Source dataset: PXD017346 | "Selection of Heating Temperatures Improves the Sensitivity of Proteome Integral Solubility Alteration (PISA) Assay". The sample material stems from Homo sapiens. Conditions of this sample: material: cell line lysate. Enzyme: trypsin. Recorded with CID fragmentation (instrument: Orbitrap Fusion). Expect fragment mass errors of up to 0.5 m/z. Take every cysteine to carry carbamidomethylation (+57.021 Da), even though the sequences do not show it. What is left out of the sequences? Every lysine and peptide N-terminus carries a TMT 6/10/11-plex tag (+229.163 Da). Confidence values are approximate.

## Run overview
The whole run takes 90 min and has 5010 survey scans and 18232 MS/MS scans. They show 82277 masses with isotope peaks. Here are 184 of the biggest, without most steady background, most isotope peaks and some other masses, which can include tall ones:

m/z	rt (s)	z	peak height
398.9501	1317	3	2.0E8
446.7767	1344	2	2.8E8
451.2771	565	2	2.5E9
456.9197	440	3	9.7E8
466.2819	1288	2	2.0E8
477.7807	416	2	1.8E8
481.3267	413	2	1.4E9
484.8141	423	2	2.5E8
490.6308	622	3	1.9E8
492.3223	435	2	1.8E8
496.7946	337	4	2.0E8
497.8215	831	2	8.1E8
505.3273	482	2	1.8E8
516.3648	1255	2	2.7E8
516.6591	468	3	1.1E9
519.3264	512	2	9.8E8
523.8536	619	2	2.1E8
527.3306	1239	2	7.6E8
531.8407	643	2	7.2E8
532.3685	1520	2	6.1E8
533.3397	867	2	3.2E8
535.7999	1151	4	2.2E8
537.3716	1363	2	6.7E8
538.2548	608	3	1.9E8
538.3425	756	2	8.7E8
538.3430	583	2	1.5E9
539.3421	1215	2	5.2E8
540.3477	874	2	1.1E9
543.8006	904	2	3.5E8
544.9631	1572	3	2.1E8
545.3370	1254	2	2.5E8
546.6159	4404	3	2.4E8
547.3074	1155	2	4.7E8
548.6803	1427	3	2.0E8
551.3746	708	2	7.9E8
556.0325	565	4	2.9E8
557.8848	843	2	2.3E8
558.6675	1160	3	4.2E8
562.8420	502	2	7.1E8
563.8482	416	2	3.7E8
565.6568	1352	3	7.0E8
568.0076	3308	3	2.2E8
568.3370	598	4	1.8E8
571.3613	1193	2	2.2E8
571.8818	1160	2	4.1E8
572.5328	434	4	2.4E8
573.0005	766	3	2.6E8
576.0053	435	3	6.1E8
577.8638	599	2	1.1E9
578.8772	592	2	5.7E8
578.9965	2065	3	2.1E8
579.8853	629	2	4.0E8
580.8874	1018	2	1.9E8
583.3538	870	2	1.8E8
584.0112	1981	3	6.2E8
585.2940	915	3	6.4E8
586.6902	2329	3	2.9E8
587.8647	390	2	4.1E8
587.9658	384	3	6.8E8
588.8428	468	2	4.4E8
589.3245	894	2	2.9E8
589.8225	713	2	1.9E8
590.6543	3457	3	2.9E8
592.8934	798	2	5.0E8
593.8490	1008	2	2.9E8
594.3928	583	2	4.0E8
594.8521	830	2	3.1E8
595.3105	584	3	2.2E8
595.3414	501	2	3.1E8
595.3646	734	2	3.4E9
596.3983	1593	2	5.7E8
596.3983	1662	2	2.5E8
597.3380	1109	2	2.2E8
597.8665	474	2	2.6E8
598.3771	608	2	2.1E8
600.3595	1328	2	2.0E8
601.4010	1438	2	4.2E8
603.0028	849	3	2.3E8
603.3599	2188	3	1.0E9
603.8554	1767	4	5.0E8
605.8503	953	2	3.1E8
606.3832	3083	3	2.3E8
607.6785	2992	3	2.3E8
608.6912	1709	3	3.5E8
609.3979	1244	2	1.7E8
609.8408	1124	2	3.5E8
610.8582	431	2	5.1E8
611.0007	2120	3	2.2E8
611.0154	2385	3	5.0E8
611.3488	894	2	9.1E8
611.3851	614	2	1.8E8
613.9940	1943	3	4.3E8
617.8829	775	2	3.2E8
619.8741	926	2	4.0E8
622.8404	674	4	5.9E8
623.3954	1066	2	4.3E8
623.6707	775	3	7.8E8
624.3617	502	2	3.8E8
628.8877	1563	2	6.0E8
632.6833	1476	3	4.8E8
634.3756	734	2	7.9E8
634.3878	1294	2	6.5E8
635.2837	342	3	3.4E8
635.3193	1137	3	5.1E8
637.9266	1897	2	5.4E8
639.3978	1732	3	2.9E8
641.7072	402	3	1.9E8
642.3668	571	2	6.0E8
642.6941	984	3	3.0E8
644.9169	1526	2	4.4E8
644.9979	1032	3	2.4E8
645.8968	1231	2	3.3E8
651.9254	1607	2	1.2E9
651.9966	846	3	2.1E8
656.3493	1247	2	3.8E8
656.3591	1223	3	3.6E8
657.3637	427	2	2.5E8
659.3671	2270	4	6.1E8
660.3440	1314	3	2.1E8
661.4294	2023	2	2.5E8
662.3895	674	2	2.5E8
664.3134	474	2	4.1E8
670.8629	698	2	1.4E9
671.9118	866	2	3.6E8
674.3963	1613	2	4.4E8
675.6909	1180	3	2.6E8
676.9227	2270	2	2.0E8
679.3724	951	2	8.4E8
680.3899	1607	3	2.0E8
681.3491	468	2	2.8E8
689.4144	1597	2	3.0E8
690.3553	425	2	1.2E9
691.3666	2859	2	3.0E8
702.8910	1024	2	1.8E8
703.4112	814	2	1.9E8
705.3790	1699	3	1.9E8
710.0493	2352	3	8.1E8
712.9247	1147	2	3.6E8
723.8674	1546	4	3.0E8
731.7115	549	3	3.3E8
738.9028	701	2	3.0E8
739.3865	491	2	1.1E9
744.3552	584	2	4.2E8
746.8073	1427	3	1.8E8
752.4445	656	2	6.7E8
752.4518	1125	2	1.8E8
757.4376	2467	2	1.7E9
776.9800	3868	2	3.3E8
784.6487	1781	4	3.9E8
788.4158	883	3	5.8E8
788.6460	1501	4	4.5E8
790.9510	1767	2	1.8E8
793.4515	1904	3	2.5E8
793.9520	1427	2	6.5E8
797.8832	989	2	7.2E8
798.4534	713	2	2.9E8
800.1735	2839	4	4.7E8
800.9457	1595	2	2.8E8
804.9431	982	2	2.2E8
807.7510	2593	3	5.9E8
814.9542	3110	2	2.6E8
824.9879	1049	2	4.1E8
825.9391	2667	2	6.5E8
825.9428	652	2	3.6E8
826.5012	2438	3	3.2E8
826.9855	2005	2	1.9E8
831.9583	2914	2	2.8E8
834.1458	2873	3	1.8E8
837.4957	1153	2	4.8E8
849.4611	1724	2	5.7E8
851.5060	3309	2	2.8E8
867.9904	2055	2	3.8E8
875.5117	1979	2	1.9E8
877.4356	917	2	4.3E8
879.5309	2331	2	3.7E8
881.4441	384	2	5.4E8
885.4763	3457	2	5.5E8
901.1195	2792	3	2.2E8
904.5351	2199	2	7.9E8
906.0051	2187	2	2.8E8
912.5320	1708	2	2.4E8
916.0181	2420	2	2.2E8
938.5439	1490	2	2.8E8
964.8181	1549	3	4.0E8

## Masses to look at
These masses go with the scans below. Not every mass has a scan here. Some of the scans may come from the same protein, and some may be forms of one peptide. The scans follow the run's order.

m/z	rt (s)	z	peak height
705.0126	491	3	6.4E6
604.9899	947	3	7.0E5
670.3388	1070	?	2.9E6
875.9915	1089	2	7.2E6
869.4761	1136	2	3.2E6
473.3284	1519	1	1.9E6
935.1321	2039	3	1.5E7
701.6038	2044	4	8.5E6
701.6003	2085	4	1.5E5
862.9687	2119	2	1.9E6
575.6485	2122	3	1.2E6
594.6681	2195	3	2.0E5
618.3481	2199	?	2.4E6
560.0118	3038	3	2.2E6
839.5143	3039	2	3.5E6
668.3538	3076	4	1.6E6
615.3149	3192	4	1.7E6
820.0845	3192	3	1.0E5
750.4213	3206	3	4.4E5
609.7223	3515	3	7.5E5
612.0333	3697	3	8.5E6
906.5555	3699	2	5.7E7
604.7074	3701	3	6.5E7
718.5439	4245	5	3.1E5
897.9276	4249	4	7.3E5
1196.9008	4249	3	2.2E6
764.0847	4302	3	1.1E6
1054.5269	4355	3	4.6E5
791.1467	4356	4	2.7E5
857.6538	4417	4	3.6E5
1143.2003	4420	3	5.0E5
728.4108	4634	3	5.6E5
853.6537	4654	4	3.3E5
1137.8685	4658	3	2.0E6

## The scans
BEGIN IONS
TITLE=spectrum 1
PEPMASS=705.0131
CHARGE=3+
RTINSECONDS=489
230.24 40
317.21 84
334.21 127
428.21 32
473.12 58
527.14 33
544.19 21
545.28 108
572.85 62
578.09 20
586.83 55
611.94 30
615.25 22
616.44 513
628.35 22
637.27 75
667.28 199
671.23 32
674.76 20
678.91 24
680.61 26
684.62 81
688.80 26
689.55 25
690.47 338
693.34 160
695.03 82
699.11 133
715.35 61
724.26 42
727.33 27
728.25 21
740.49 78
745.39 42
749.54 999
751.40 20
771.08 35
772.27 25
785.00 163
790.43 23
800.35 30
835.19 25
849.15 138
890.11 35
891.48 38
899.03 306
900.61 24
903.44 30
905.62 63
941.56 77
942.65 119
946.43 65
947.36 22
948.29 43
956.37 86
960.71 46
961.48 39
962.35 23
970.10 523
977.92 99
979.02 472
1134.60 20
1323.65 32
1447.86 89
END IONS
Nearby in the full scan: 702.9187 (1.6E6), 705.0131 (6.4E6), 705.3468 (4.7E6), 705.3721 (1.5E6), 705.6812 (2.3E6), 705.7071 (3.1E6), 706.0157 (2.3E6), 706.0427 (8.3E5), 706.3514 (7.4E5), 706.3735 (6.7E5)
Candidate: unassigned

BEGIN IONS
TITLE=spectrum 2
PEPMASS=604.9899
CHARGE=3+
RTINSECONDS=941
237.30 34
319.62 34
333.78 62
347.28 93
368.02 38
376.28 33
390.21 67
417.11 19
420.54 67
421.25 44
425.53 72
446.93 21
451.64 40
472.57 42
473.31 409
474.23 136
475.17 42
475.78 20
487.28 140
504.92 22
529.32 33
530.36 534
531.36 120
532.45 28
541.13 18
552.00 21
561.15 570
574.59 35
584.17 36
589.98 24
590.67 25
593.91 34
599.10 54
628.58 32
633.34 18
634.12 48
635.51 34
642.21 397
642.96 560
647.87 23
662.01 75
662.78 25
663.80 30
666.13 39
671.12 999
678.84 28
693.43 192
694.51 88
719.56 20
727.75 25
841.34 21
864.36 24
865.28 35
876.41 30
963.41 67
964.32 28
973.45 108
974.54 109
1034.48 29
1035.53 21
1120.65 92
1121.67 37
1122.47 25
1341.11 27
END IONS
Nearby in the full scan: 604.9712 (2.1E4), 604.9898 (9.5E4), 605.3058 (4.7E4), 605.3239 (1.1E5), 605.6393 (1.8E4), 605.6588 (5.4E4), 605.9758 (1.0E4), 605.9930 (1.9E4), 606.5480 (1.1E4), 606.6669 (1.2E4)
Candidate: ELNSGDGAFYGPK
Estimated confidence: 99%
Runners-up: none close
From: Threonine--tRNA ligase 1, cytoplasmic (TARS1, P26639)
Peaks accounted for: [(671.12, "b11(2+) or y11(2+)"), (561.15, "b9(2+)"), (530.36, "y3"), (473.31, "y2"), (642.21, "b10(2+)"), (693.43, "y4"), (487.28, "b8(2+)"), (474.23, "y2 isotope"), (531.36, "y3 isotope"), (973.45, "b8"), (347.28, "y4(2+)"), (1120.65, "b9"), (694.51, "y4 isotope"), (1121.67, "b9 isotope"), (376.28, "y1")]

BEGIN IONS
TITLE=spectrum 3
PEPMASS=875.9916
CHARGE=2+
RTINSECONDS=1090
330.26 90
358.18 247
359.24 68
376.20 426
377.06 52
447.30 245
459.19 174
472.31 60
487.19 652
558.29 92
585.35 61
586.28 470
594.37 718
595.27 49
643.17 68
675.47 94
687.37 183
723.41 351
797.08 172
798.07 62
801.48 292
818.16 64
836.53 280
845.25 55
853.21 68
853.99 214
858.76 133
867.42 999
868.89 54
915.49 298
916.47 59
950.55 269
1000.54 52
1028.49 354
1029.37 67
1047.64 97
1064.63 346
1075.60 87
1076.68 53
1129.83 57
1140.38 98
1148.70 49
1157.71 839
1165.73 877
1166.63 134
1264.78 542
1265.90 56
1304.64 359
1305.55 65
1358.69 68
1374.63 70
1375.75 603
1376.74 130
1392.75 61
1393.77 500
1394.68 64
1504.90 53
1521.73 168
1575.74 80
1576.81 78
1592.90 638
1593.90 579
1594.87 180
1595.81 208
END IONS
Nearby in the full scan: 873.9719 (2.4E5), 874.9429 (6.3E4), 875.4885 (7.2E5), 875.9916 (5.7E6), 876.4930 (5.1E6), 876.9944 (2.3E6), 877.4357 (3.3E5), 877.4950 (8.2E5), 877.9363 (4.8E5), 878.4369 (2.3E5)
Candidate: QEVTNNLEFAK
Estimated confidence: 99%
Runners-up: none close
From: Caprin-1 (CAPRIN1, Q14444)
Peaks accounted for: [(867.42, "precursor-H2O(2+)"), (1165.73, "y8"), (1157.71, "b8"), (594.37, "y3"), (487.19, "b2"), (1375.75, "b10"), (1264.78, "y9"), (1393.77, "y10"), (586.28, "b3"), (376.20, "y1"), (1304.64, "b9"), (1028.49, "b7"), (723.41, "y4"), (1064.63, "y7"), (915.49, "b6"), (801.48, "b5"), (836.53, "y5"), (950.55, "y6"), (358.18, "b1"), (447.30, "y2"), (687.37, "b4"), (459.19, "a2"), (1166.63, "y8 isotope"), (1047.64, "y7-NH3"), (558.29, "a3"), (330.26, "a1"), (1358.69, "b10-NH3"), (1029.37, "b7 isotope"), (1305.55, "b9 isotope"), (1394.68, "y10 isotope"), (916.47, "b6 isotope"), (1265.90, "y9 isotope"), (377.06, "y1 isotope"), (1000.54, "a7"), (1148.70, "y8-NH3"), (595.27, "y3 isotope")]

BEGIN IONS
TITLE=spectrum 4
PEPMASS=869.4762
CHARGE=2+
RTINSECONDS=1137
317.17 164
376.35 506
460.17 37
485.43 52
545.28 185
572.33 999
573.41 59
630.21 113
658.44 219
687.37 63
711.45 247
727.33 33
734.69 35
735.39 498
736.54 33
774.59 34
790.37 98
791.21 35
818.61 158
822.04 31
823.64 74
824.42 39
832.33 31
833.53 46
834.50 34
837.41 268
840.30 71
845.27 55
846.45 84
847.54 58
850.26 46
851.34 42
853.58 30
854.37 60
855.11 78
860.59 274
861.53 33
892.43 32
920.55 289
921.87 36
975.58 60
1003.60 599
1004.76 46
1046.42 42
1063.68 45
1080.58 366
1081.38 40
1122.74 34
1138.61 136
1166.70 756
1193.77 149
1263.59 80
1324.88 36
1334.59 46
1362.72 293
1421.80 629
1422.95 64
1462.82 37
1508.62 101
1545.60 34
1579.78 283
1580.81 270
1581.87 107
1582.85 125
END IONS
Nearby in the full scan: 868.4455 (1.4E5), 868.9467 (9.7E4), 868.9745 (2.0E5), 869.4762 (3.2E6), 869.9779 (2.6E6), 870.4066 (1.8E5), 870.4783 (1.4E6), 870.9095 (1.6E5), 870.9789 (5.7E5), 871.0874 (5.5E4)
Candidate: SPMLCGQYPVK
Estimated confidence: 99%
Runners-up: none close
From: Nuclear factor of activated T-cells 5 (NFAT5, O94916)
Peaks accounted for: [(572.33, "y3"), (1166.70, "b8"), (1421.80, "y10"), (1003.60, "b7"), (376.35, "y1"), (735.39, "y4"), (1080.58, "y7"), (1362.72, "b10"), (920.55, "y6"), (860.59, "precursor-H2O(2+)"), (711.45, "y10(2+)"), (658.44, "b4"), (545.28, "b3"), (317.17, "b1"), (818.61, "b5"), (1193.77, "y8"), (1138.61, "a8"), (790.37, "a5"), (846.45, "y5-NH3"), (1263.59, "b9"), (1422.95, "y10 isotope"), (975.58, "a7"), (573.41, "y3 isotope"), (1004.76, "b7 isotope"), (1063.68, "y7-NH3"), (1081.38, "y7 isotope"), (1324.88, "y9"), (736.54, "y4 isotope")]

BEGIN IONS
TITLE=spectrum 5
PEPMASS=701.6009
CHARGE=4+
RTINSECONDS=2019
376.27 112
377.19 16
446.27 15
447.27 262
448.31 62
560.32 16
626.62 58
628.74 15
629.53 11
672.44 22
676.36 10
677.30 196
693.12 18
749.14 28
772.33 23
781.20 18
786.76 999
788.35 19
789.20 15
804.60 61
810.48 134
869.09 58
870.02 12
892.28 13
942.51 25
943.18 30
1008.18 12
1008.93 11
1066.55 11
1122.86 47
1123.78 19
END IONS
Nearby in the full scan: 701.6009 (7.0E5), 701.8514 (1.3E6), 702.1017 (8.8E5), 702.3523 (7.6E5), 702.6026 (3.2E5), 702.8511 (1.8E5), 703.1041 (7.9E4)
Candidate: ERFDSNCITPGTEFMDNLAK
Estimated confidence: 90%
Runners-up: none close
From: 5'-3' exoribonuclease 2 (XRN2, Q9H0D6)
Peaks accounted for: [(447.27, "y2"), (677.30, "b9(2+)"), (376.27, "y1"), (448.31, "y2 isotope"), (804.60, "b12(2+)"), (626.62, "b8(2+)"), (869.09, "b13(2+)"), (1122.86, "b17(2+)"), (942.51, "b14(2+)"), (772.33, "y5-NH3"), (377.19, "y1 isotope")]

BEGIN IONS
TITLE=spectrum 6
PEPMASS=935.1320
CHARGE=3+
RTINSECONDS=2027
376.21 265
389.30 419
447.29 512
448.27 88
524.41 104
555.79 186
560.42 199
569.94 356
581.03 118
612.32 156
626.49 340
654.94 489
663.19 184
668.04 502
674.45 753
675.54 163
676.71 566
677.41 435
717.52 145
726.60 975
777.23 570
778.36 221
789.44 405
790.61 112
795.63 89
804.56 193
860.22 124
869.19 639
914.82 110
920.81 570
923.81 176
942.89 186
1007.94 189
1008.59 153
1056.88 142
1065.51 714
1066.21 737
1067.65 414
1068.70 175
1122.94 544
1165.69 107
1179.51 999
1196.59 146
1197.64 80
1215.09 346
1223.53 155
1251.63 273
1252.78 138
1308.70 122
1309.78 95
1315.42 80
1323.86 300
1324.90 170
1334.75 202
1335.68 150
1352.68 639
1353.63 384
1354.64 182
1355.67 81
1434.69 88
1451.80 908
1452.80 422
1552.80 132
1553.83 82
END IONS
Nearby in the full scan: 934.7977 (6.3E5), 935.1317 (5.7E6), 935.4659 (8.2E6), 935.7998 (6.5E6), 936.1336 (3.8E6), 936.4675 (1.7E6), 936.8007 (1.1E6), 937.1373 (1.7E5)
Same neutral mass as scan 5, in a different charge state and at about the same time. Recurring here: scan 5's b8(2+), b12(2+), b13(2+), b14(2+), b17(2+), y1 and y2.
Candidate: ERFDSNCITPGTEFMDNLAK
Estimated confidence: 99%
Runners-up: none close
From: 5'-3' exoribonuclease 2 (XRN2, Q9H0D6)
Peaks accounted for: [(1179.51, "b18(2+)"), (726.60, "y11(2+)"), (1451.80, "y11"), (674.45, "y4"), (1065.51, "b16(2+)"), (869.19, "b13(2+)"), (1352.68, "b9"), (777.23, "y12(2+)"), (1122.94, "b17(2+)"), (447.29, "y2"), (1452.80, "y11 isotope"), (389.30, "b4(2+)"), (1067.65, "y7"), (789.44, "y5"), (1353.63, "b9 isotope"), (569.94, "b7(2+)"), (626.49, "b8(2+)"), (1251.63, "b8"), (376.21, "y1"), (1334.75, "b9-H2O"), (560.42, "y3"), (804.56, "b12(2+)"), (1007.94, "b15(2+)"), (942.89, "b14(2+)"), (1068.70, "y7 isotope"), (675.54, "y4 isotope"), (1196.59, "y8"), (717.52, "y11-H2O(2+)"), (1252.78, "b8 isotope"), (1552.80, "y12"), (790.61, "y5 isotope"), (795.63, "b12-H2O(2+)"), (1434.69, "y11-NH3"), (448.27, "y2 isotope"), (1553.83, "y12 isotope"), (1197.64, "y8 isotope")]

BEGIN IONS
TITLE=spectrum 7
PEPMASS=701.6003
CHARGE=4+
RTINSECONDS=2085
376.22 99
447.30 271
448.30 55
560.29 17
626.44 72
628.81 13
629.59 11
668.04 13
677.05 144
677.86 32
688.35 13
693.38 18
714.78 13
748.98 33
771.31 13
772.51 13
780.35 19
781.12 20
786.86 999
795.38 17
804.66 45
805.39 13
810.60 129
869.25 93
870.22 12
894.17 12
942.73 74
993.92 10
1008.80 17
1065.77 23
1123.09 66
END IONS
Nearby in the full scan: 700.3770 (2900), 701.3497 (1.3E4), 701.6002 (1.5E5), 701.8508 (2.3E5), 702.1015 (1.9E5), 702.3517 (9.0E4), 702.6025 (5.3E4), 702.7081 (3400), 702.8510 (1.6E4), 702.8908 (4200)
The same neutral mass as scan 6, at another charge. The peaks in common include that scan's b8(2+), b12(2+), b13(2+), b14(2+), b16(2+), y1 and y2.
Candidate: ERFDSNCITPGTEFMDNLAK
Estimated confidence: 99%
Runners-up: none close
From: 5'-3' exoribonuclease 2 (XRN2, Q9H0D6)
Peaks accounted for: [(447.30, "y2"), (677.05, "b9(2+)"), (376.22, "y1"), (869.25, "b13(2+)"), (942.73, "b14(2+)"), (626.44, "b8(2+)"), (448.30, "y2 isotope"), (804.66, "b12(2+)"), (1065.77, "b16(2+)")]

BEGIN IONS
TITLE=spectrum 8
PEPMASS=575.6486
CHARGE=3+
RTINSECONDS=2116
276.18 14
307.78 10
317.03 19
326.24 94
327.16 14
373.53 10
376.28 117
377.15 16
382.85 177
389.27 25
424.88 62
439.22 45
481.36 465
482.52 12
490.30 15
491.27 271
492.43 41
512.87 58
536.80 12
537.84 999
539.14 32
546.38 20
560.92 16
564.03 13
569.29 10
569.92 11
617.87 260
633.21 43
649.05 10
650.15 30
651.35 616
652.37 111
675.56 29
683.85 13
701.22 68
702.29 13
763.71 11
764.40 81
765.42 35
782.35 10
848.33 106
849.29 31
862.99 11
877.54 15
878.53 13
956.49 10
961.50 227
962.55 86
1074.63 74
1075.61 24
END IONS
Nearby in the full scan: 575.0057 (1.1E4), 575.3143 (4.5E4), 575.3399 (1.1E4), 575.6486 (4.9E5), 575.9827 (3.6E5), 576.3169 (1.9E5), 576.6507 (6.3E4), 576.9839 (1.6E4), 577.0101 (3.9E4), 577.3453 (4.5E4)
Candidate: GGDEIFLLCDK
Estimated confidence: 99%
Runners-up: none close
From: Transcription factor p65 (RELA, Q04206) (or a close relative)
Peaks accounted for: [(537.84, "b8(2+)"), (651.35, "y3"), (481.36, "b7(2+)"), (491.27, "y2"), (617.87, "b9(2+)"), (961.50, "b7"), (382.85, "y4(2+)"), (376.28, "y1"), (652.37, "y3 isotope"), (848.33, "b6"), (326.24, "y3(2+) or b2-H2O"), (962.55, "b7 isotope"), (764.40, "y4"), (1074.63, "b8"), (701.22, "b5"), (424.88, "b6(2+)"), (512.87, "y6(2+)"), (439.22, "y5(2+)"), (633.21, "y3-H2O"), (492.43, "y2 isotope"), (765.42, "y4 isotope"), (849.29, "b6 isotope"), (675.56, "b10(2+)"), (1075.61, "b8 isotope"), (377.15, "y1 isotope"), (702.29, "b5 isotope")]

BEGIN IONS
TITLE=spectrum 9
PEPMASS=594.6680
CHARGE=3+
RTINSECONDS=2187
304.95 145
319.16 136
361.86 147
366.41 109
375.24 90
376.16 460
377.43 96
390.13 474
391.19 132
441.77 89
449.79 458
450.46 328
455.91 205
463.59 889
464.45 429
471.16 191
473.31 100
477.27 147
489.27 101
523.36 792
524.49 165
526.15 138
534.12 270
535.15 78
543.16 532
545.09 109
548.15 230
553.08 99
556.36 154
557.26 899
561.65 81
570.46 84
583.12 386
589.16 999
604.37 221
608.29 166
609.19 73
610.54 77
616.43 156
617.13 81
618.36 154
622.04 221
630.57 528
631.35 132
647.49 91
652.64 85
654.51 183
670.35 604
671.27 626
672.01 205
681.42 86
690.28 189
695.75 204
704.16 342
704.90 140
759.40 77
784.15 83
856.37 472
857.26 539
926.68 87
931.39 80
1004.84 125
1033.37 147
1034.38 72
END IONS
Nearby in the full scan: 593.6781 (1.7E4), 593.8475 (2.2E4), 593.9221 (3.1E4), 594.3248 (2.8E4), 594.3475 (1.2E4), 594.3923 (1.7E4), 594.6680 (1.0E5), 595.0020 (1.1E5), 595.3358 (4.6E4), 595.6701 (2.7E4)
Candidate: AAVHNGFWFFK
Estimated confidence: 99%
Runners-up: none close
From: Serine incorporator 3 (SERINC3, Q13530) (or a close relative)
Peaks accounted for: [(557.26, "b8(2+)"), (463.59, "b7(2+)"), (523.36, "y2"), (670.35, "y3"), (630.57, "b9(2+)"), (390.13, "b6(2+)"), (856.37, "y4"), (376.16, "y1"), (704.16, "b10(2+)"), (471.16, "b3 or y9(3+)"), (608.29, "b4"), (524.49, "y2 isotope"), (361.86, "b5(2+)"), (609.19, "b4 isotope")]

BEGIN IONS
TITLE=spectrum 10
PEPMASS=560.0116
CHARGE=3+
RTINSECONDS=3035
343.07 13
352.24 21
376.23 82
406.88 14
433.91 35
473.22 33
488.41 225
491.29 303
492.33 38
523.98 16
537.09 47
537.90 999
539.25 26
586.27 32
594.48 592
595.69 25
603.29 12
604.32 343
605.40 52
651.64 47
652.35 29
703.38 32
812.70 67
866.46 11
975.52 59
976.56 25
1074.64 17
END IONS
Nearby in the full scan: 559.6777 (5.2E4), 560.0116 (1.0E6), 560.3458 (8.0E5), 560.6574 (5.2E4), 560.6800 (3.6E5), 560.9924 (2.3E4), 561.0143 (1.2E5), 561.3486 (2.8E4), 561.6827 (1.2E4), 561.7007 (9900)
Candidate: VLELQYVLDK
Estimated confidence: 99%
Runners-up: none close
From: Caprin-1 (CAPRIN1, Q14444)
Peaks accounted for: [(537.90, "b7(2+)"), (594.48, "b8(2+)"), (604.32, "y3"), (491.29, "y2"), (488.41, "b6(2+)"), (376.23, "y1"), (975.52, "b6"), (605.40, "y3 isotope"), (492.33, "y2 isotope"), (433.91, "y5(2+)"), (473.22, "y2-H2O"), (586.27, "y3-H2O"), (703.38, "y4"), (652.35, "b9(2+)"), (352.24, "y4(2+)"), (1074.64, "b7"), (866.46, "y5")]

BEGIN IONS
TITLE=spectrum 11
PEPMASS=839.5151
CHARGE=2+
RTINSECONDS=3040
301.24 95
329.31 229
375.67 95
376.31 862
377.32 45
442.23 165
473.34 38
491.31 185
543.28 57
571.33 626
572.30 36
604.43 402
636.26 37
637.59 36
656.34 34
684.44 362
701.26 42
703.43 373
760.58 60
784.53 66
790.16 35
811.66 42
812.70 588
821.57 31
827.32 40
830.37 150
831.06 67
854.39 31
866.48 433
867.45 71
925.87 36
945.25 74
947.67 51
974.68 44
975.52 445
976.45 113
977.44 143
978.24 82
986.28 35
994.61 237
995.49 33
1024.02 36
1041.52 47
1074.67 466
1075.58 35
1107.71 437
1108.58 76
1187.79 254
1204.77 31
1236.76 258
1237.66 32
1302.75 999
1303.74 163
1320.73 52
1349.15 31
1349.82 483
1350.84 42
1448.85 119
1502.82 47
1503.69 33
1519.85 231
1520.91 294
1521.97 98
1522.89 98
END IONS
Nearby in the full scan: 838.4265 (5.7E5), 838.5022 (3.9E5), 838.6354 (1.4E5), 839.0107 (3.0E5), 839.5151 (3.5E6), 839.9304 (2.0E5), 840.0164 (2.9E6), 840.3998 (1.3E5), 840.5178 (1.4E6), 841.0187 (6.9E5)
Same neutral mass as scan 10, in a different charge state and at about the same time. The peaks in common include that scan's b6, b7, y1, y2, y3, y4 and y5.
Candidate: VLELQYVLDK
Estimated confidence: 99%
Runners-up: none close
From: Caprin-1 (CAPRIN1, Q14444)
Peaks accounted for: [(1302.75, "b9"), (376.31, "y1"), (571.33, "b3"), (812.70, "b5"), (1349.82, "y9"), (1074.67, "b7"), (975.52, "b6"), (1107.71, "y7"), (866.48, "y5"), (604.43, "y3"), (703.43, "y4"), (684.44, "b4"), (1236.76, "y8"), (1187.79, "b8"), (994.61, "y6"), (329.31, "b1"), (491.31, "y2"), (442.23, "b2"), (1303.74, "b9 isotope"), (830.37, "precursor-H2O(2+)"), (976.45, "b6 isotope"), (301.24, "a1"), (1108.58, "y7 isotope"), (867.45, "y5 isotope"), (784.53, "a5"), (543.28, "a3"), (947.67, "a6"), (377.32, "y1 isotope"), (1350.84, "y9 isotope"), (473.34, "y2-H2O"), (572.30, "b3 isotope"), (1075.58, "b7 isotope"), (995.49, "y6 isotope"), (1237.66, "y8 isotope")]

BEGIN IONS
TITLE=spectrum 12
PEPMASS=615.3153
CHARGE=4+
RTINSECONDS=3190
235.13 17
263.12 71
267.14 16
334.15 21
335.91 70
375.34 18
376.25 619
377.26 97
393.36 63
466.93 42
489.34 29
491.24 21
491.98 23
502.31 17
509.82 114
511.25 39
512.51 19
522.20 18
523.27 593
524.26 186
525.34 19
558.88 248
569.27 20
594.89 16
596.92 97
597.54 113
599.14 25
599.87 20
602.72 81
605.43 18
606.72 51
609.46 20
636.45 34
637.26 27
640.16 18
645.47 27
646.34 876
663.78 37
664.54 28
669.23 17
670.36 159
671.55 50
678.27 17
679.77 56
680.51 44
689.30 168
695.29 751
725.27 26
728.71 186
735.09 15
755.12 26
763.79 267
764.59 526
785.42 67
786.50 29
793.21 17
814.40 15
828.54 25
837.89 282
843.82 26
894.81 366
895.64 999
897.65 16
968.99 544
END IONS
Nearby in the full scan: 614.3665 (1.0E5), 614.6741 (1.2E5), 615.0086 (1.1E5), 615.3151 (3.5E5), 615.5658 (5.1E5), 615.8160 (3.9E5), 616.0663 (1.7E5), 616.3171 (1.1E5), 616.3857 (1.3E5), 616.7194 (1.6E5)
Candidate: ELCHLVSEEEAFDFFK
Estimated confidence: 99%
Runners-up: none close
From: Pseudouridylate synthase PUS7L (PUS7L, Q9H0K6)
Peaks accounted for: [(376.25, "y1"), (523.27, "y2"), (894.81, "b13(2+)"), (837.89, "b12(2+)"), (763.79, "b11(2+)"), (728.71, "b10(2+)"), (524.26, "y2 isotope"), (670.36, "y3"), (377.26, "y1 isotope"), (335.91, "y3(2+)"), (785.42, "y4"), (393.36, "y4(2+)"), (671.55, "y3 isotope"), (466.93, "y5(2+)"), (663.78, "b9(2+)"), (786.50, "y4 isotope"), (491.24, "b6(2+)")]

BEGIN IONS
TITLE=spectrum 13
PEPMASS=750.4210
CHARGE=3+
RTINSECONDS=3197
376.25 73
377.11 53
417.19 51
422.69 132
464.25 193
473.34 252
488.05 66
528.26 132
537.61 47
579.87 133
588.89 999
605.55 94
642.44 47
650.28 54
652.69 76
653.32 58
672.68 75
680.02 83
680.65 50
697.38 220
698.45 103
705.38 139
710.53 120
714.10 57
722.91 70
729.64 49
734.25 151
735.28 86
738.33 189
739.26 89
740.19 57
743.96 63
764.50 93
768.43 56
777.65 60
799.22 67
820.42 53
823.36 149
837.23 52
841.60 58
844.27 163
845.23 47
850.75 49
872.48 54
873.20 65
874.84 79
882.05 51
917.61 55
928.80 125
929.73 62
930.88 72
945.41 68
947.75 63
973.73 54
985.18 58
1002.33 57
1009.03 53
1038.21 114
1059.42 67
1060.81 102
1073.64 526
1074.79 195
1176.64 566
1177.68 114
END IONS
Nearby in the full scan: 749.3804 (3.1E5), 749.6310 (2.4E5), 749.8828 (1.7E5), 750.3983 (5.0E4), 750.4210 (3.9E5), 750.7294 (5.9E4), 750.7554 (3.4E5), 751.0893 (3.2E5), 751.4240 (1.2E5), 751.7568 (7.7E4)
Candidate: LLLQFTQPQQTSFALER
Estimated confidence: 90%
Runners-up: none close
From: Uncharacterized protein C8orf76 (C8orf76, Q96K31) (or a close relative)
Peaks accounted for: [(588.89, "y10(2+)"), (1176.64, "y10"), (1073.64, "b7"), (473.34, "b6(2+)"), (697.38, "b4"), (1074.79, "b7 isotope"), (823.36, "y7"), (579.87, "y10-H2O(2+)"), (422.69, "b5(2+)"), (1177.68, "y10 isotope"), (1038.21, "b16(2+)"), (698.45, "b4 isotope"), (764.50, "b11(2+)"), (652.69, "y11(2+)"), (417.19, "y3")]

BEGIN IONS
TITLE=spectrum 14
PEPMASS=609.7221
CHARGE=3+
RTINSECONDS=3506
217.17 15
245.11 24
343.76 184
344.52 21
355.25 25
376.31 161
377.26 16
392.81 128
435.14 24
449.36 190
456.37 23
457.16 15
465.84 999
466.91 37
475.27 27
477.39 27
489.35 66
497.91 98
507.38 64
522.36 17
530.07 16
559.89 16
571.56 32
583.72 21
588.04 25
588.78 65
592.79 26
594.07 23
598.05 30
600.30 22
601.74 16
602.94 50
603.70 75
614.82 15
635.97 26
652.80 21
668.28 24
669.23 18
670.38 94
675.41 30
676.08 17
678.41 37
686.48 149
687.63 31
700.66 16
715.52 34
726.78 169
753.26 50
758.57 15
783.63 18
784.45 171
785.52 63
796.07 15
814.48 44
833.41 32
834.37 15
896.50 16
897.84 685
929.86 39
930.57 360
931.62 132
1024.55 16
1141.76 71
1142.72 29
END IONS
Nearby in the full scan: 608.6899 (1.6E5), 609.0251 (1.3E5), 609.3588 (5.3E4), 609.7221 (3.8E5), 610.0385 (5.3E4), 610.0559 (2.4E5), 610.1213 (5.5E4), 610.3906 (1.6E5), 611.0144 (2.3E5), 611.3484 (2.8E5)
Candidate: AVITIGIPFPNVK
Estimated confidence: 99%
Runners-up: none close
From: Fanconi anemia group J protein (BRIP1, Q9BX63)
Peaks accounted for: [(465.84, "y6(2+)"), (930.57, "y6"), (449.36, "b7(2+)"), (343.76, "y4(2+)"), (784.45, "b6"), (726.78, "b12(2+)"), (376.31, "y1"), (686.48, "y4"), (931.62, "y6 isotope"), (392.81, "b6(2+)"), (497.91, "b8(2+)"), (1141.76, "b9"), (785.52, "b6 isotope"), (833.41, "y5"), (687.63, "y4 isotope"), (1142.72, "b9 isotope"), (475.27, "y2"), (377.26, "y1 isotope"), (834.37, "y5 isotope")]

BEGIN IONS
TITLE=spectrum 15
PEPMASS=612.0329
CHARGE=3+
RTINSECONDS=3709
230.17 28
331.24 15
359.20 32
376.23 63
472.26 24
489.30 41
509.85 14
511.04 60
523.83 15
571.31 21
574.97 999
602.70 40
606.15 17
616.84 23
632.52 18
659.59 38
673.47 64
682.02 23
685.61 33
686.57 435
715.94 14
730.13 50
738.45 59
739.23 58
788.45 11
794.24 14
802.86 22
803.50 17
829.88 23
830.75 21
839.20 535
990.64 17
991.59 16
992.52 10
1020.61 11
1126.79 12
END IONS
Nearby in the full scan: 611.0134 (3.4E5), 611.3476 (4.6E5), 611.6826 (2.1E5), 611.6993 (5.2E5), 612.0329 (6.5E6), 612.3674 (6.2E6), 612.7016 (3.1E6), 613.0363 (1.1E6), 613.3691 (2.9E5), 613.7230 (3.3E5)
Candidate: none found

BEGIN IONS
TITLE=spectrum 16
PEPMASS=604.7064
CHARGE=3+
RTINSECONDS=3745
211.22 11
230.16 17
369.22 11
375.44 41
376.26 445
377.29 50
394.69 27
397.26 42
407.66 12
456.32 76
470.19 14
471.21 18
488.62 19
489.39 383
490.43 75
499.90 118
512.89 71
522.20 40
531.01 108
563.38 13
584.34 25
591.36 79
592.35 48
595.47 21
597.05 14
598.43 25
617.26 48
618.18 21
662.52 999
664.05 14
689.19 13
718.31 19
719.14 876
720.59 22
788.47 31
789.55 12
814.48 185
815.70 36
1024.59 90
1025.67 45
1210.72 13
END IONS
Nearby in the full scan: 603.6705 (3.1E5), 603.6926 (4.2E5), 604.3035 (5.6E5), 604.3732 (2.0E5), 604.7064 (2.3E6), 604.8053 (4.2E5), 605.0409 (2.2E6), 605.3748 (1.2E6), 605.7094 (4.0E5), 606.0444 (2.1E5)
Candidate: ELVDGAPLWLLK
Estimated confidence: 99%
Runners-up: none close
From: F-box only protein 2 (FBXO2, Q9UK22)
Peaks accounted for: [(662.52, "b10(2+)"), (719.14, "b11(2+)"), (376.26, "y1"), (489.39, "y2"), (814.48, "b6"), (499.90, "y6(2+)"), (1024.59, "b8"), (456.32, "b7(2+)"), (490.43, "y2 isotope"), (512.89, "b8(2+)"), (377.29, "y1 isotope"), (1025.67, "b8 isotope"), (788.47, "y4"), (394.69, "y4(2+)"), (1210.72, "b9"), (789.55, "y4 isotope")]

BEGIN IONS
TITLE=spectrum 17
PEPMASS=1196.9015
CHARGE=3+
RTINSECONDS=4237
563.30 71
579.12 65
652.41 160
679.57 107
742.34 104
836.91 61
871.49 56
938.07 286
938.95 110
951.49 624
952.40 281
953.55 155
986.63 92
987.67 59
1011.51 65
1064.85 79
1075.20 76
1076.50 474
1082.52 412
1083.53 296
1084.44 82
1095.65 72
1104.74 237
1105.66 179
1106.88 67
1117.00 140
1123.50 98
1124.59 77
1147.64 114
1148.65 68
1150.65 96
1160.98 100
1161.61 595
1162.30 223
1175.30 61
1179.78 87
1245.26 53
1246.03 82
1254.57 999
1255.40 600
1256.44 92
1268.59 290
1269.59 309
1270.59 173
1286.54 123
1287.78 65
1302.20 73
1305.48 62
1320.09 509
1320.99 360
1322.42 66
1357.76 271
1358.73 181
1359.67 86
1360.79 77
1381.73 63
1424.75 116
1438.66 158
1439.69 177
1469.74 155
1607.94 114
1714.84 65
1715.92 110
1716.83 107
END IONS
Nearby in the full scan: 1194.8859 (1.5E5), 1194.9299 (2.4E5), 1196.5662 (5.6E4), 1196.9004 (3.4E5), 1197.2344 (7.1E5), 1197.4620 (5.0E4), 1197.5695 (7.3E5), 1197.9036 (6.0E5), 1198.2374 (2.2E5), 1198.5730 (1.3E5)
Candidate: WYYPFHYAPFASDFEGIADMPSDFEK
Estimated confidence: 99%
Runners-up: none close
From: 5'-3' exoribonuclease 2 (XRN2, Q9H0D6)
Peaks accounted for: [(1254.57, "b19(2+)"), (951.49, "y6"), (1320.09, "b20(2+)"), (1082.52, "y7"), (1083.53, "y7 isotope"), (1268.59, "y9"), (938.07, "b13(2+)"), (952.40, "y6 isotope"), (1357.76, "b8"), (1104.74, "b16(2+)"), (1358.73, "b8 isotope"), (1439.69, "y11 isotope"), (652.41, "y3"), (1438.66, "y11"), (1117.00, "y18(2+)"), (1286.54, "b7"), (679.57, "b8(2+)"), (742.34, "b3"), (1160.98, "b17(2+)"), (1123.50, "b6"), (986.63, "b5"), (1124.59, "b6 isotope"), (1302.20, "y21(2+)"), (1714.84, "y13"), (1011.51, "b14(2+)"), (1381.73, "y10"), (836.91, "b11(2+)"), (987.67, "b5 isotope"), (1245.26, "b19-H2O(2+)")]

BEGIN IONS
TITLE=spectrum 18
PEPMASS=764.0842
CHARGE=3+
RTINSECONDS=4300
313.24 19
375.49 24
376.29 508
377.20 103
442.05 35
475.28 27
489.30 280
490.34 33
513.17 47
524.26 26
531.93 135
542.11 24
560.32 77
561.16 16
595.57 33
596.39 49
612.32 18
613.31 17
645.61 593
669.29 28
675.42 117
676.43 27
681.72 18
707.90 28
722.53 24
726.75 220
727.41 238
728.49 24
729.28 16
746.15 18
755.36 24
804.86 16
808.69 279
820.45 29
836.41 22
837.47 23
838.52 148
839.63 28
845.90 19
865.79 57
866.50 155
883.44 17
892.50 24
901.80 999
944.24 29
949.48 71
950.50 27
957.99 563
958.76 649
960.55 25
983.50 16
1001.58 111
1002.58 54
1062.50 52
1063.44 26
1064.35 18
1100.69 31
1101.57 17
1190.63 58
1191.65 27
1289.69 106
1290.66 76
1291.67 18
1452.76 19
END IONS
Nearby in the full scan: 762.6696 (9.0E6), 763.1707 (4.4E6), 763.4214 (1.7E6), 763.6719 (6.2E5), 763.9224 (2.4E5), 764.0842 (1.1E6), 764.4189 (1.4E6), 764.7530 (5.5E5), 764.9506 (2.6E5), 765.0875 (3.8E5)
Candidate: TNFDELLQVYYDAIK
Estimated confidence: 99%
Runners-up: none close
From: Fanconi anemia group J protein (BRIP1, Q9BX63)
Peaks accounted for: [(901.80, "b13(2+)"), (645.61, "b9(2+)"), (957.99, "b14(2+)"), (376.29, "y1"), (489.30, "y2"), (808.69, "b11(2+)"), (726.75, "b10(2+)"), (838.52, "y5"), (531.93, "b7(2+)"), (675.42, "y4"), (1001.58, "y6"), (1289.69, "b9"), (377.20, "y1 isotope"), (560.32, "y3"), (1290.66, "b9 isotope"), (949.48, "b6"), (1190.63, "b8"), (1002.58, "y6 isotope"), (1062.50, "b7"), (490.34, "y2 isotope"), (1100.69, "y7"), (820.45, "y5-H2O"), (839.63, "y5 isotope"), (950.50, "b6 isotope"), (676.43, "y4 isotope"), (1191.65, "b8 isotope"), (1063.44, "b7 isotope"), (892.50, "b13-H2O(2+)"), (836.41, "b5"), (1452.76, "b10"), (1101.57, "y7 isotope"), (561.16, "y3 isotope")]

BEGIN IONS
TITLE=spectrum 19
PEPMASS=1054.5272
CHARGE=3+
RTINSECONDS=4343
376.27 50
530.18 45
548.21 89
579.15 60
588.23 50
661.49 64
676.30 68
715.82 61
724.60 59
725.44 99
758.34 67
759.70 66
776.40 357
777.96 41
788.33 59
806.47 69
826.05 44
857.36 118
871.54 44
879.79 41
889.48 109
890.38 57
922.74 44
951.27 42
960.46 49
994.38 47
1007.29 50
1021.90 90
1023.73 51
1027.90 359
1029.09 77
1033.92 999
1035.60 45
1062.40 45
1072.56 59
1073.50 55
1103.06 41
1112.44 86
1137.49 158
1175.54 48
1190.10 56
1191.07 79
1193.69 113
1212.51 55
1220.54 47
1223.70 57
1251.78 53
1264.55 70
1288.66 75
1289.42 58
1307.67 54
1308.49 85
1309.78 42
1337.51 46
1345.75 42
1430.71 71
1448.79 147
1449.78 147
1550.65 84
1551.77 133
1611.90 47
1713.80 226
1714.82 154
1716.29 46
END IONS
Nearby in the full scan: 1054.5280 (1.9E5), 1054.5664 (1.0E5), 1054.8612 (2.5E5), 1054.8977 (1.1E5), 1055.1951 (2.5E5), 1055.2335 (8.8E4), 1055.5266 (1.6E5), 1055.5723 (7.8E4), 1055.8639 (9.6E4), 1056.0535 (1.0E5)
Candidate: LMSDPDSSIIDFYPEDFAIDLN(deam)GK
Estimated confidence: 95%
Runners-up: none close
From: 5'-3' exoribonuclease 2 (XRN2, Q9H0D6)
Peaks accounted for: [(1027.90, "b16(2+)"), (776.40, "y5"), (1713.80, "b13"), (1137.49, "y18(2+) or b18(2+)"), (1714.82, "b13 isotope"), (1449.78, "y11 isotope"), (1448.79, "y11"), (857.36, "b13(2+)"), (1193.69, "b19(2+)"), (889.48, "y6"), (548.21, "y3"), (1550.65, "b12"), (1288.66, "b10"), (1430.71, "y11-H2O"), (806.47, "y12(2+)"), (676.30, "b4"), (758.34, "y5-H2O"), (661.49, "y4"), (890.38, "y6 isotope"), (1307.67, "b21(2+)"), (376.27, "y1"), (960.46, "y7"), (1175.54, "b9"), (1611.90, "y12"), (530.18, "y3-H2O"), (1062.40, "b8")]

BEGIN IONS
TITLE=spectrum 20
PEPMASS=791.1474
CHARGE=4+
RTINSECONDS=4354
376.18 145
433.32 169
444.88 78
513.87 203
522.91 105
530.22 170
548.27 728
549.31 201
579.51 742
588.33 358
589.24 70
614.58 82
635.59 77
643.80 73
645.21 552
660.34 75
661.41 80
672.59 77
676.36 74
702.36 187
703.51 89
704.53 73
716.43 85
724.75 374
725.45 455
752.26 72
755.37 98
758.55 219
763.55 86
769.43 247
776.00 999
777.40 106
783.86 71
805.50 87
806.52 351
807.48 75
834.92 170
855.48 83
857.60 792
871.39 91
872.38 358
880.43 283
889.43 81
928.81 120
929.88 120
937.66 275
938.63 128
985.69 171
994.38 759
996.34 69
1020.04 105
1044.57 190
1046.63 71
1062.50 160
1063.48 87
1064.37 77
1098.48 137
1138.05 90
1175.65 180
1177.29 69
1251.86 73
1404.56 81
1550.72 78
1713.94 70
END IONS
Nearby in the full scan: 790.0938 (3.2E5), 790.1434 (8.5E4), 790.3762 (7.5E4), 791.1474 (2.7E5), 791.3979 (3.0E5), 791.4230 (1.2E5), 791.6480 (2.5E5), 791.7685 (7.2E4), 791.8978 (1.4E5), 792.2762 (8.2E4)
Same neutral mass as scan 19, in a different charge state and at about the same time. Recurring here: that scan's b12, b13, b13(2+), y1, y3, y4, y6 and y12(2+).
Candidate: LMSDPDSSIIDFYPEDFAIDLN(deam)GK
Estimated confidence: 98%
Runners-up: none close
From: 5'-3' exoribonuclease 2 (XRN2, Q9H0D6)
Peaks accounted for: [(776.00, "b12(2+)"), (857.60, "b13(2+)"), (994.38, "y15(2+)"), (548.27, "y3"), (724.75, "y11(2+)"), (588.33, "b9(2+)"), (806.52, "y12(2+)"), (880.43, "y13(2+)"), (937.66, "y14(2+)"), (549.31, "y3 isotope"), (1044.57, "b8-H2O"), (702.36, "b11(2+)"), (1175.65, "b9"), (530.22, "y3-H2O"), (433.32, "y2"), (1062.50, "b8"), (376.18, "y1"), (755.37, "b5-H2O"), (1138.05, "y18(2+)"), (1063.48, "b8 isotope"), (889.43, "y6"), (661.41, "y4"), (444.88, "b6(2+)"), (1550.72, "b12"), (676.36, "b4"), (1713.94, "b13")]

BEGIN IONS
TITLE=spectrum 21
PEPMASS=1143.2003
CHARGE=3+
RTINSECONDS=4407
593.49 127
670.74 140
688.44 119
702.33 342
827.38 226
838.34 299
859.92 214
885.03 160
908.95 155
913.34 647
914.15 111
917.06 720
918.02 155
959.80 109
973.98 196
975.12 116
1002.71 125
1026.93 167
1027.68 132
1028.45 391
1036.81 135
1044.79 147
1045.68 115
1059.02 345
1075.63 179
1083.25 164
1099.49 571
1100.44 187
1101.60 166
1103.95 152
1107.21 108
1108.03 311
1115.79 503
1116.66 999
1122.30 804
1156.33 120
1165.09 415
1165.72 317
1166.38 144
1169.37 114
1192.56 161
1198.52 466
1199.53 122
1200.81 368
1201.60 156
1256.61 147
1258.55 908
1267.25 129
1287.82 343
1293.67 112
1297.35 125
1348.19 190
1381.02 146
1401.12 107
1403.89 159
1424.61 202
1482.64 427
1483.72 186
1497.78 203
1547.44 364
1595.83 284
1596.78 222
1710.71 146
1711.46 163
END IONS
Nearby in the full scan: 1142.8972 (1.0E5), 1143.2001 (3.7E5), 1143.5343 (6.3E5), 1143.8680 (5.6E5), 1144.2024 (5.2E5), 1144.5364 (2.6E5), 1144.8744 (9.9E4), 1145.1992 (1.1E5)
Candidate: GM(ox)EQFPHLAFWQDLGNLVADGCDFVCR
Estimated confidence: 99%
Runners-up: none close
From: Cation-dependent mannose-6-phosphate receptor (M6PR, P20645)
Peaks accounted for: [(1258.55, "b20(2+)"), (1122.30, "y19(2+)"), (917.06, "b13(2+)"), (913.34, "y7"), (1099.49, "y9"), (1115.79, "b17(2+)"), (1198.52, "y10"), (1482.64, "y13"), (1165.09, "b18(2+)"), (1028.45, "y8"), (1200.81, "b19(2+)"), (1547.44, "b25(2+)"), (1059.02, "b16(2+)"), (702.33, "b10(2+)"), (838.34, "b5 or y6-H2O"), (1595.83, "y14"), (1596.78, "y14 isotope"), (859.92, "b12(2+)"), (1497.78, "y25(2+) or b24(2+)"), (1100.44, "y9 isotope"), (1483.72, "y13 isotope"), (1256.61, "b9"), (1710.71, "y15"), (593.49, "b8(2+)"), (1199.53, "y10 isotope"), (1156.33, "b18-H2O(2+)"), (1293.67, "y11-H2O"), (914.15, "y7 isotope")]

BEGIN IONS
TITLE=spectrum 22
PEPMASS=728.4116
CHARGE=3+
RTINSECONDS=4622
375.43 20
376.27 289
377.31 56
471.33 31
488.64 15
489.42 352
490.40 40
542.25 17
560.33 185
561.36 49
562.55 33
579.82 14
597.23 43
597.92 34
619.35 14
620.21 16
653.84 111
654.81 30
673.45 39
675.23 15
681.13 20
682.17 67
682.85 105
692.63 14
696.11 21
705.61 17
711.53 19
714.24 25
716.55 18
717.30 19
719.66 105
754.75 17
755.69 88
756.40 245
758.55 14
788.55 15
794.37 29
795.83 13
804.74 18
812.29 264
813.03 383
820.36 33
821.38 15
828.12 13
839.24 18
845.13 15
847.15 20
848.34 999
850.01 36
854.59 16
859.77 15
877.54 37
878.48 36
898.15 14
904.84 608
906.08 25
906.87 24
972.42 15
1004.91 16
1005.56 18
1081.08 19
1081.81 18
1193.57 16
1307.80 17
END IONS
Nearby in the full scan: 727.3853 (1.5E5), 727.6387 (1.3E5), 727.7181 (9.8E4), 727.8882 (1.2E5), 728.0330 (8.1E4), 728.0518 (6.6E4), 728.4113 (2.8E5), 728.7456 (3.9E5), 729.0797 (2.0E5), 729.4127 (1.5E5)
Candidate: ENLEMFEAIGFLAIK
Estimated confidence: 99%
Runners-up: none close
From: Pseudouridylate synthase PUS7L (PUS7L, Q9H0K6)
Peaks accounted for: [(848.34, "b13(2+)"), (904.84, "b14(2+)"), (489.42, "y2"), (376.27, "y1"), (812.29, "b12(2+)"), (560.33, "y3"), (653.84, "b9(2+)"), (755.69, "b11(2+)"), (377.31, "y1 isotope"), (561.36, "y3 isotope"), (597.23, "b8(2+)"), (490.40, "y2 isotope"), (673.45, "y4"), (877.54, "y6"), (471.33, "y2-H2O"), (847.15, "y13-H2O(2+)"), (1193.57, "b8")]

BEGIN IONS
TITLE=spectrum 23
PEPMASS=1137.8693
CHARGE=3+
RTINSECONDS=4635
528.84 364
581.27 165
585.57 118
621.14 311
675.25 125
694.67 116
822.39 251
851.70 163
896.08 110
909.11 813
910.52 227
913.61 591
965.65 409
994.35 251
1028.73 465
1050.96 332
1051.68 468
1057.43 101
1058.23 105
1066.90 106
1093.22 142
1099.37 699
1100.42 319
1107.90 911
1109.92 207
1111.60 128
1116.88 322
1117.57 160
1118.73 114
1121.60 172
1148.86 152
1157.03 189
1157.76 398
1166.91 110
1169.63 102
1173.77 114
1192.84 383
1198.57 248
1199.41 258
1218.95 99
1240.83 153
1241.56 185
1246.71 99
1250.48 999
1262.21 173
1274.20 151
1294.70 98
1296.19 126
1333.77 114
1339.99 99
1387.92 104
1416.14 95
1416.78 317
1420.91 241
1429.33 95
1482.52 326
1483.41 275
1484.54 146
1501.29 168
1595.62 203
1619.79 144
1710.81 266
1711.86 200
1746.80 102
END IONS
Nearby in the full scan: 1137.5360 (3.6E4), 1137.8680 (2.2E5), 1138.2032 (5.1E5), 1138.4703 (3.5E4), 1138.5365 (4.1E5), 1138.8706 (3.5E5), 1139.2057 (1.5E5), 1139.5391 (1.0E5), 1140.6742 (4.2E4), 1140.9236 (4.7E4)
Relative to scan 21, this peptide measures about 15.99 Da lighter. Recurring here: that scan's y8, y9, y10, y13, y14 and y15. Moved by the same mass, divided by the ion's charge: scan 21's b8(2+) to 585.57, b9 to 1240.83, b10(2+) to 694.67, b12(2+) to 851.70, b13(2+) to 909.11.
Candidate: GMEQFPHLAFWQDLGNLVADGCDFVCR
Estimated confidence: 99%
Runners-up: none close
From: Cation-dependent mannose-6-phosphate receptor (M6PR, P20645)
Peaks accounted for: [(1250.48, "b20(2+)"), (1107.90, "b17(2+)"), (909.11, "b13(2+)"), (1099.37, "y9"), (1028.73, "y8"), (965.65, "b14(2+)"), (1192.84, "b19(2+)"), (528.84, "b7(2+)"), (1050.96, "b16(2+)"), (1482.52, "y13"), (1100.42, "y9 isotope"), (621.14, "b9(2+)"), (1483.41, "y13 isotope"), (1710.81, "y15"), (822.39, "b5"), (994.35, "b15(2+)"), (1198.57, "y10"), (1595.62, "y14"), (1711.86, "y15 isotope"), (1157.03, "b18(2+)"), (581.27, "y4"), (851.70, "b12(2+)"), (1240.83, "b9"), (675.25, "b4"), (585.57, "b8(2+)"), (694.67, "b10(2+)"), (1387.92, "b10"), (1169.63, "b8"), (1416.14, "b23(2+)")]

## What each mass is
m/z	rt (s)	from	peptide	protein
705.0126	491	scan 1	no label	-
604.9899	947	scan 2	ELNSGDGAFYGPK	TARS1
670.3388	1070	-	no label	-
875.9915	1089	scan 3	QEVTNNLEFAK	CAPRIN1
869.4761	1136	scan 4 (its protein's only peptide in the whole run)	SPMLCGQYPVK	NFAT5 (rests on one peptide)
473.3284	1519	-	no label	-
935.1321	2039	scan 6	ERFDSNCITPGTEFMDNLAK	XRN2
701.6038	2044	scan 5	ERFDSNCITPGTEFMDNLAK	XRN2
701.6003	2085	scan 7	ERFDSNCITPGTEFMDNLAK	XRN2
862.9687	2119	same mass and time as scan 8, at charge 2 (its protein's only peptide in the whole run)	GGDEIFLLCDK	RELA (or a close relative) (rests on one peptide)
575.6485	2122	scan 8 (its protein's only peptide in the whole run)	GGDEIFLLCDK	RELA (or a close relative) (rests on one peptide)
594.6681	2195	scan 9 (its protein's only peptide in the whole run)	AAVHNGFWFFK	SERINC3 (or a close relative) (rests on one peptide)
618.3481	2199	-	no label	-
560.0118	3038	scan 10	VLELQYVLDK	CAPRIN1
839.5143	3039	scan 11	VLELQYVLDK	CAPRIN1
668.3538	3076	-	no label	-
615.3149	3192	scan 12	ELCHLVSEEEAFDFFK	PUS7L
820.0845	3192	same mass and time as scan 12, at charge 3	ELCHLVSEEEAFDFFK	PUS7L
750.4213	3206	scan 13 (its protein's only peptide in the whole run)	LLLQFTQPQQTSFALER	C8orf76 (or a close relative) (rests on one peptide)
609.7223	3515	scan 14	AVITIGIPFPNVK	BRIP1
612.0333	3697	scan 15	no label	-
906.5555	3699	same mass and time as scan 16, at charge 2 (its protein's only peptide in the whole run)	ELVDGAPLWLLK	FBXO2 (rests on one peptide)
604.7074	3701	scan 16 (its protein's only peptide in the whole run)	ELVDGAPLWLLK	FBXO2 (rests on one peptide)
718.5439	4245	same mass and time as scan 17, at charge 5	WYYPFHYAPFASDFEGIADMPSDFEK	XRN2
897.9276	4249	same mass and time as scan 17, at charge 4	WYYPFHYAPFASDFEGIADMPSDFEK	XRN2
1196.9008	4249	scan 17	WYYPFHYAPFASDFEGIADMPSDFEK	XRN2
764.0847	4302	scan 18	TNFDELLQVYYDAIK	BRIP1
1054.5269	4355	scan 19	LMSDPDSSIIDFYPEDFAIDLN(deam)GK	XRN2
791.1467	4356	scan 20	LMSDPDSSIIDFYPEDFAIDLN(deam)GK	XRN2
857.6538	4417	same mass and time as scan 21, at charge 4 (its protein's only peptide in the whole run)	GM(ox)EQFPHLAFWQDLGNLVADGCDFVCR	M6PR (rests on one peptide)
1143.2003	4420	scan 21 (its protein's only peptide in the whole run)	GM(ox)EQFPHLAFWQDLGNLVADGCDFVCR	M6PR (rests on one peptide)
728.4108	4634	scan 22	ENLEMFEAIGFLAIK	PUS7L
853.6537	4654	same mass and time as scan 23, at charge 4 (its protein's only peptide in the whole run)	GMEQFPHLAFWQDLGNLVADGCDFVCR	M6PR (rests on one peptide)
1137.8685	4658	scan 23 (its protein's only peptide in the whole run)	GMEQFPHLAFWQDLGNLVADGCDFVCR	M6PR (rests on one peptide)

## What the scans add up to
- Scans 3, 10 and 11: 2 peptides of Caprin-1 (CAPRIN1, Q14444). These scans cover residues 100-110 and 149-158 of its 709 residues.
- Scans 5, 6, 7, 17, 19 and 20: 3 peptides of 5'-3' exoribonuclease 2 (XRN2, Q9H0D6). These scans cover residues 153-172, 562-587 and 617-640 of its 950 residues.
- Scans 12 and 22: 2 peptides of Pseudouridylate synthase PUS7L (PUS7L, Q9H0K6). These scans cover residues 205-220 and 310-324 of its 701 residues.
- Scans 14 and 18: 2 peptides of Fanconi anemia group J protein (BRIP1, Q9BX63). These scans cover residues 733-747 and 778-790 of its 1249 residues.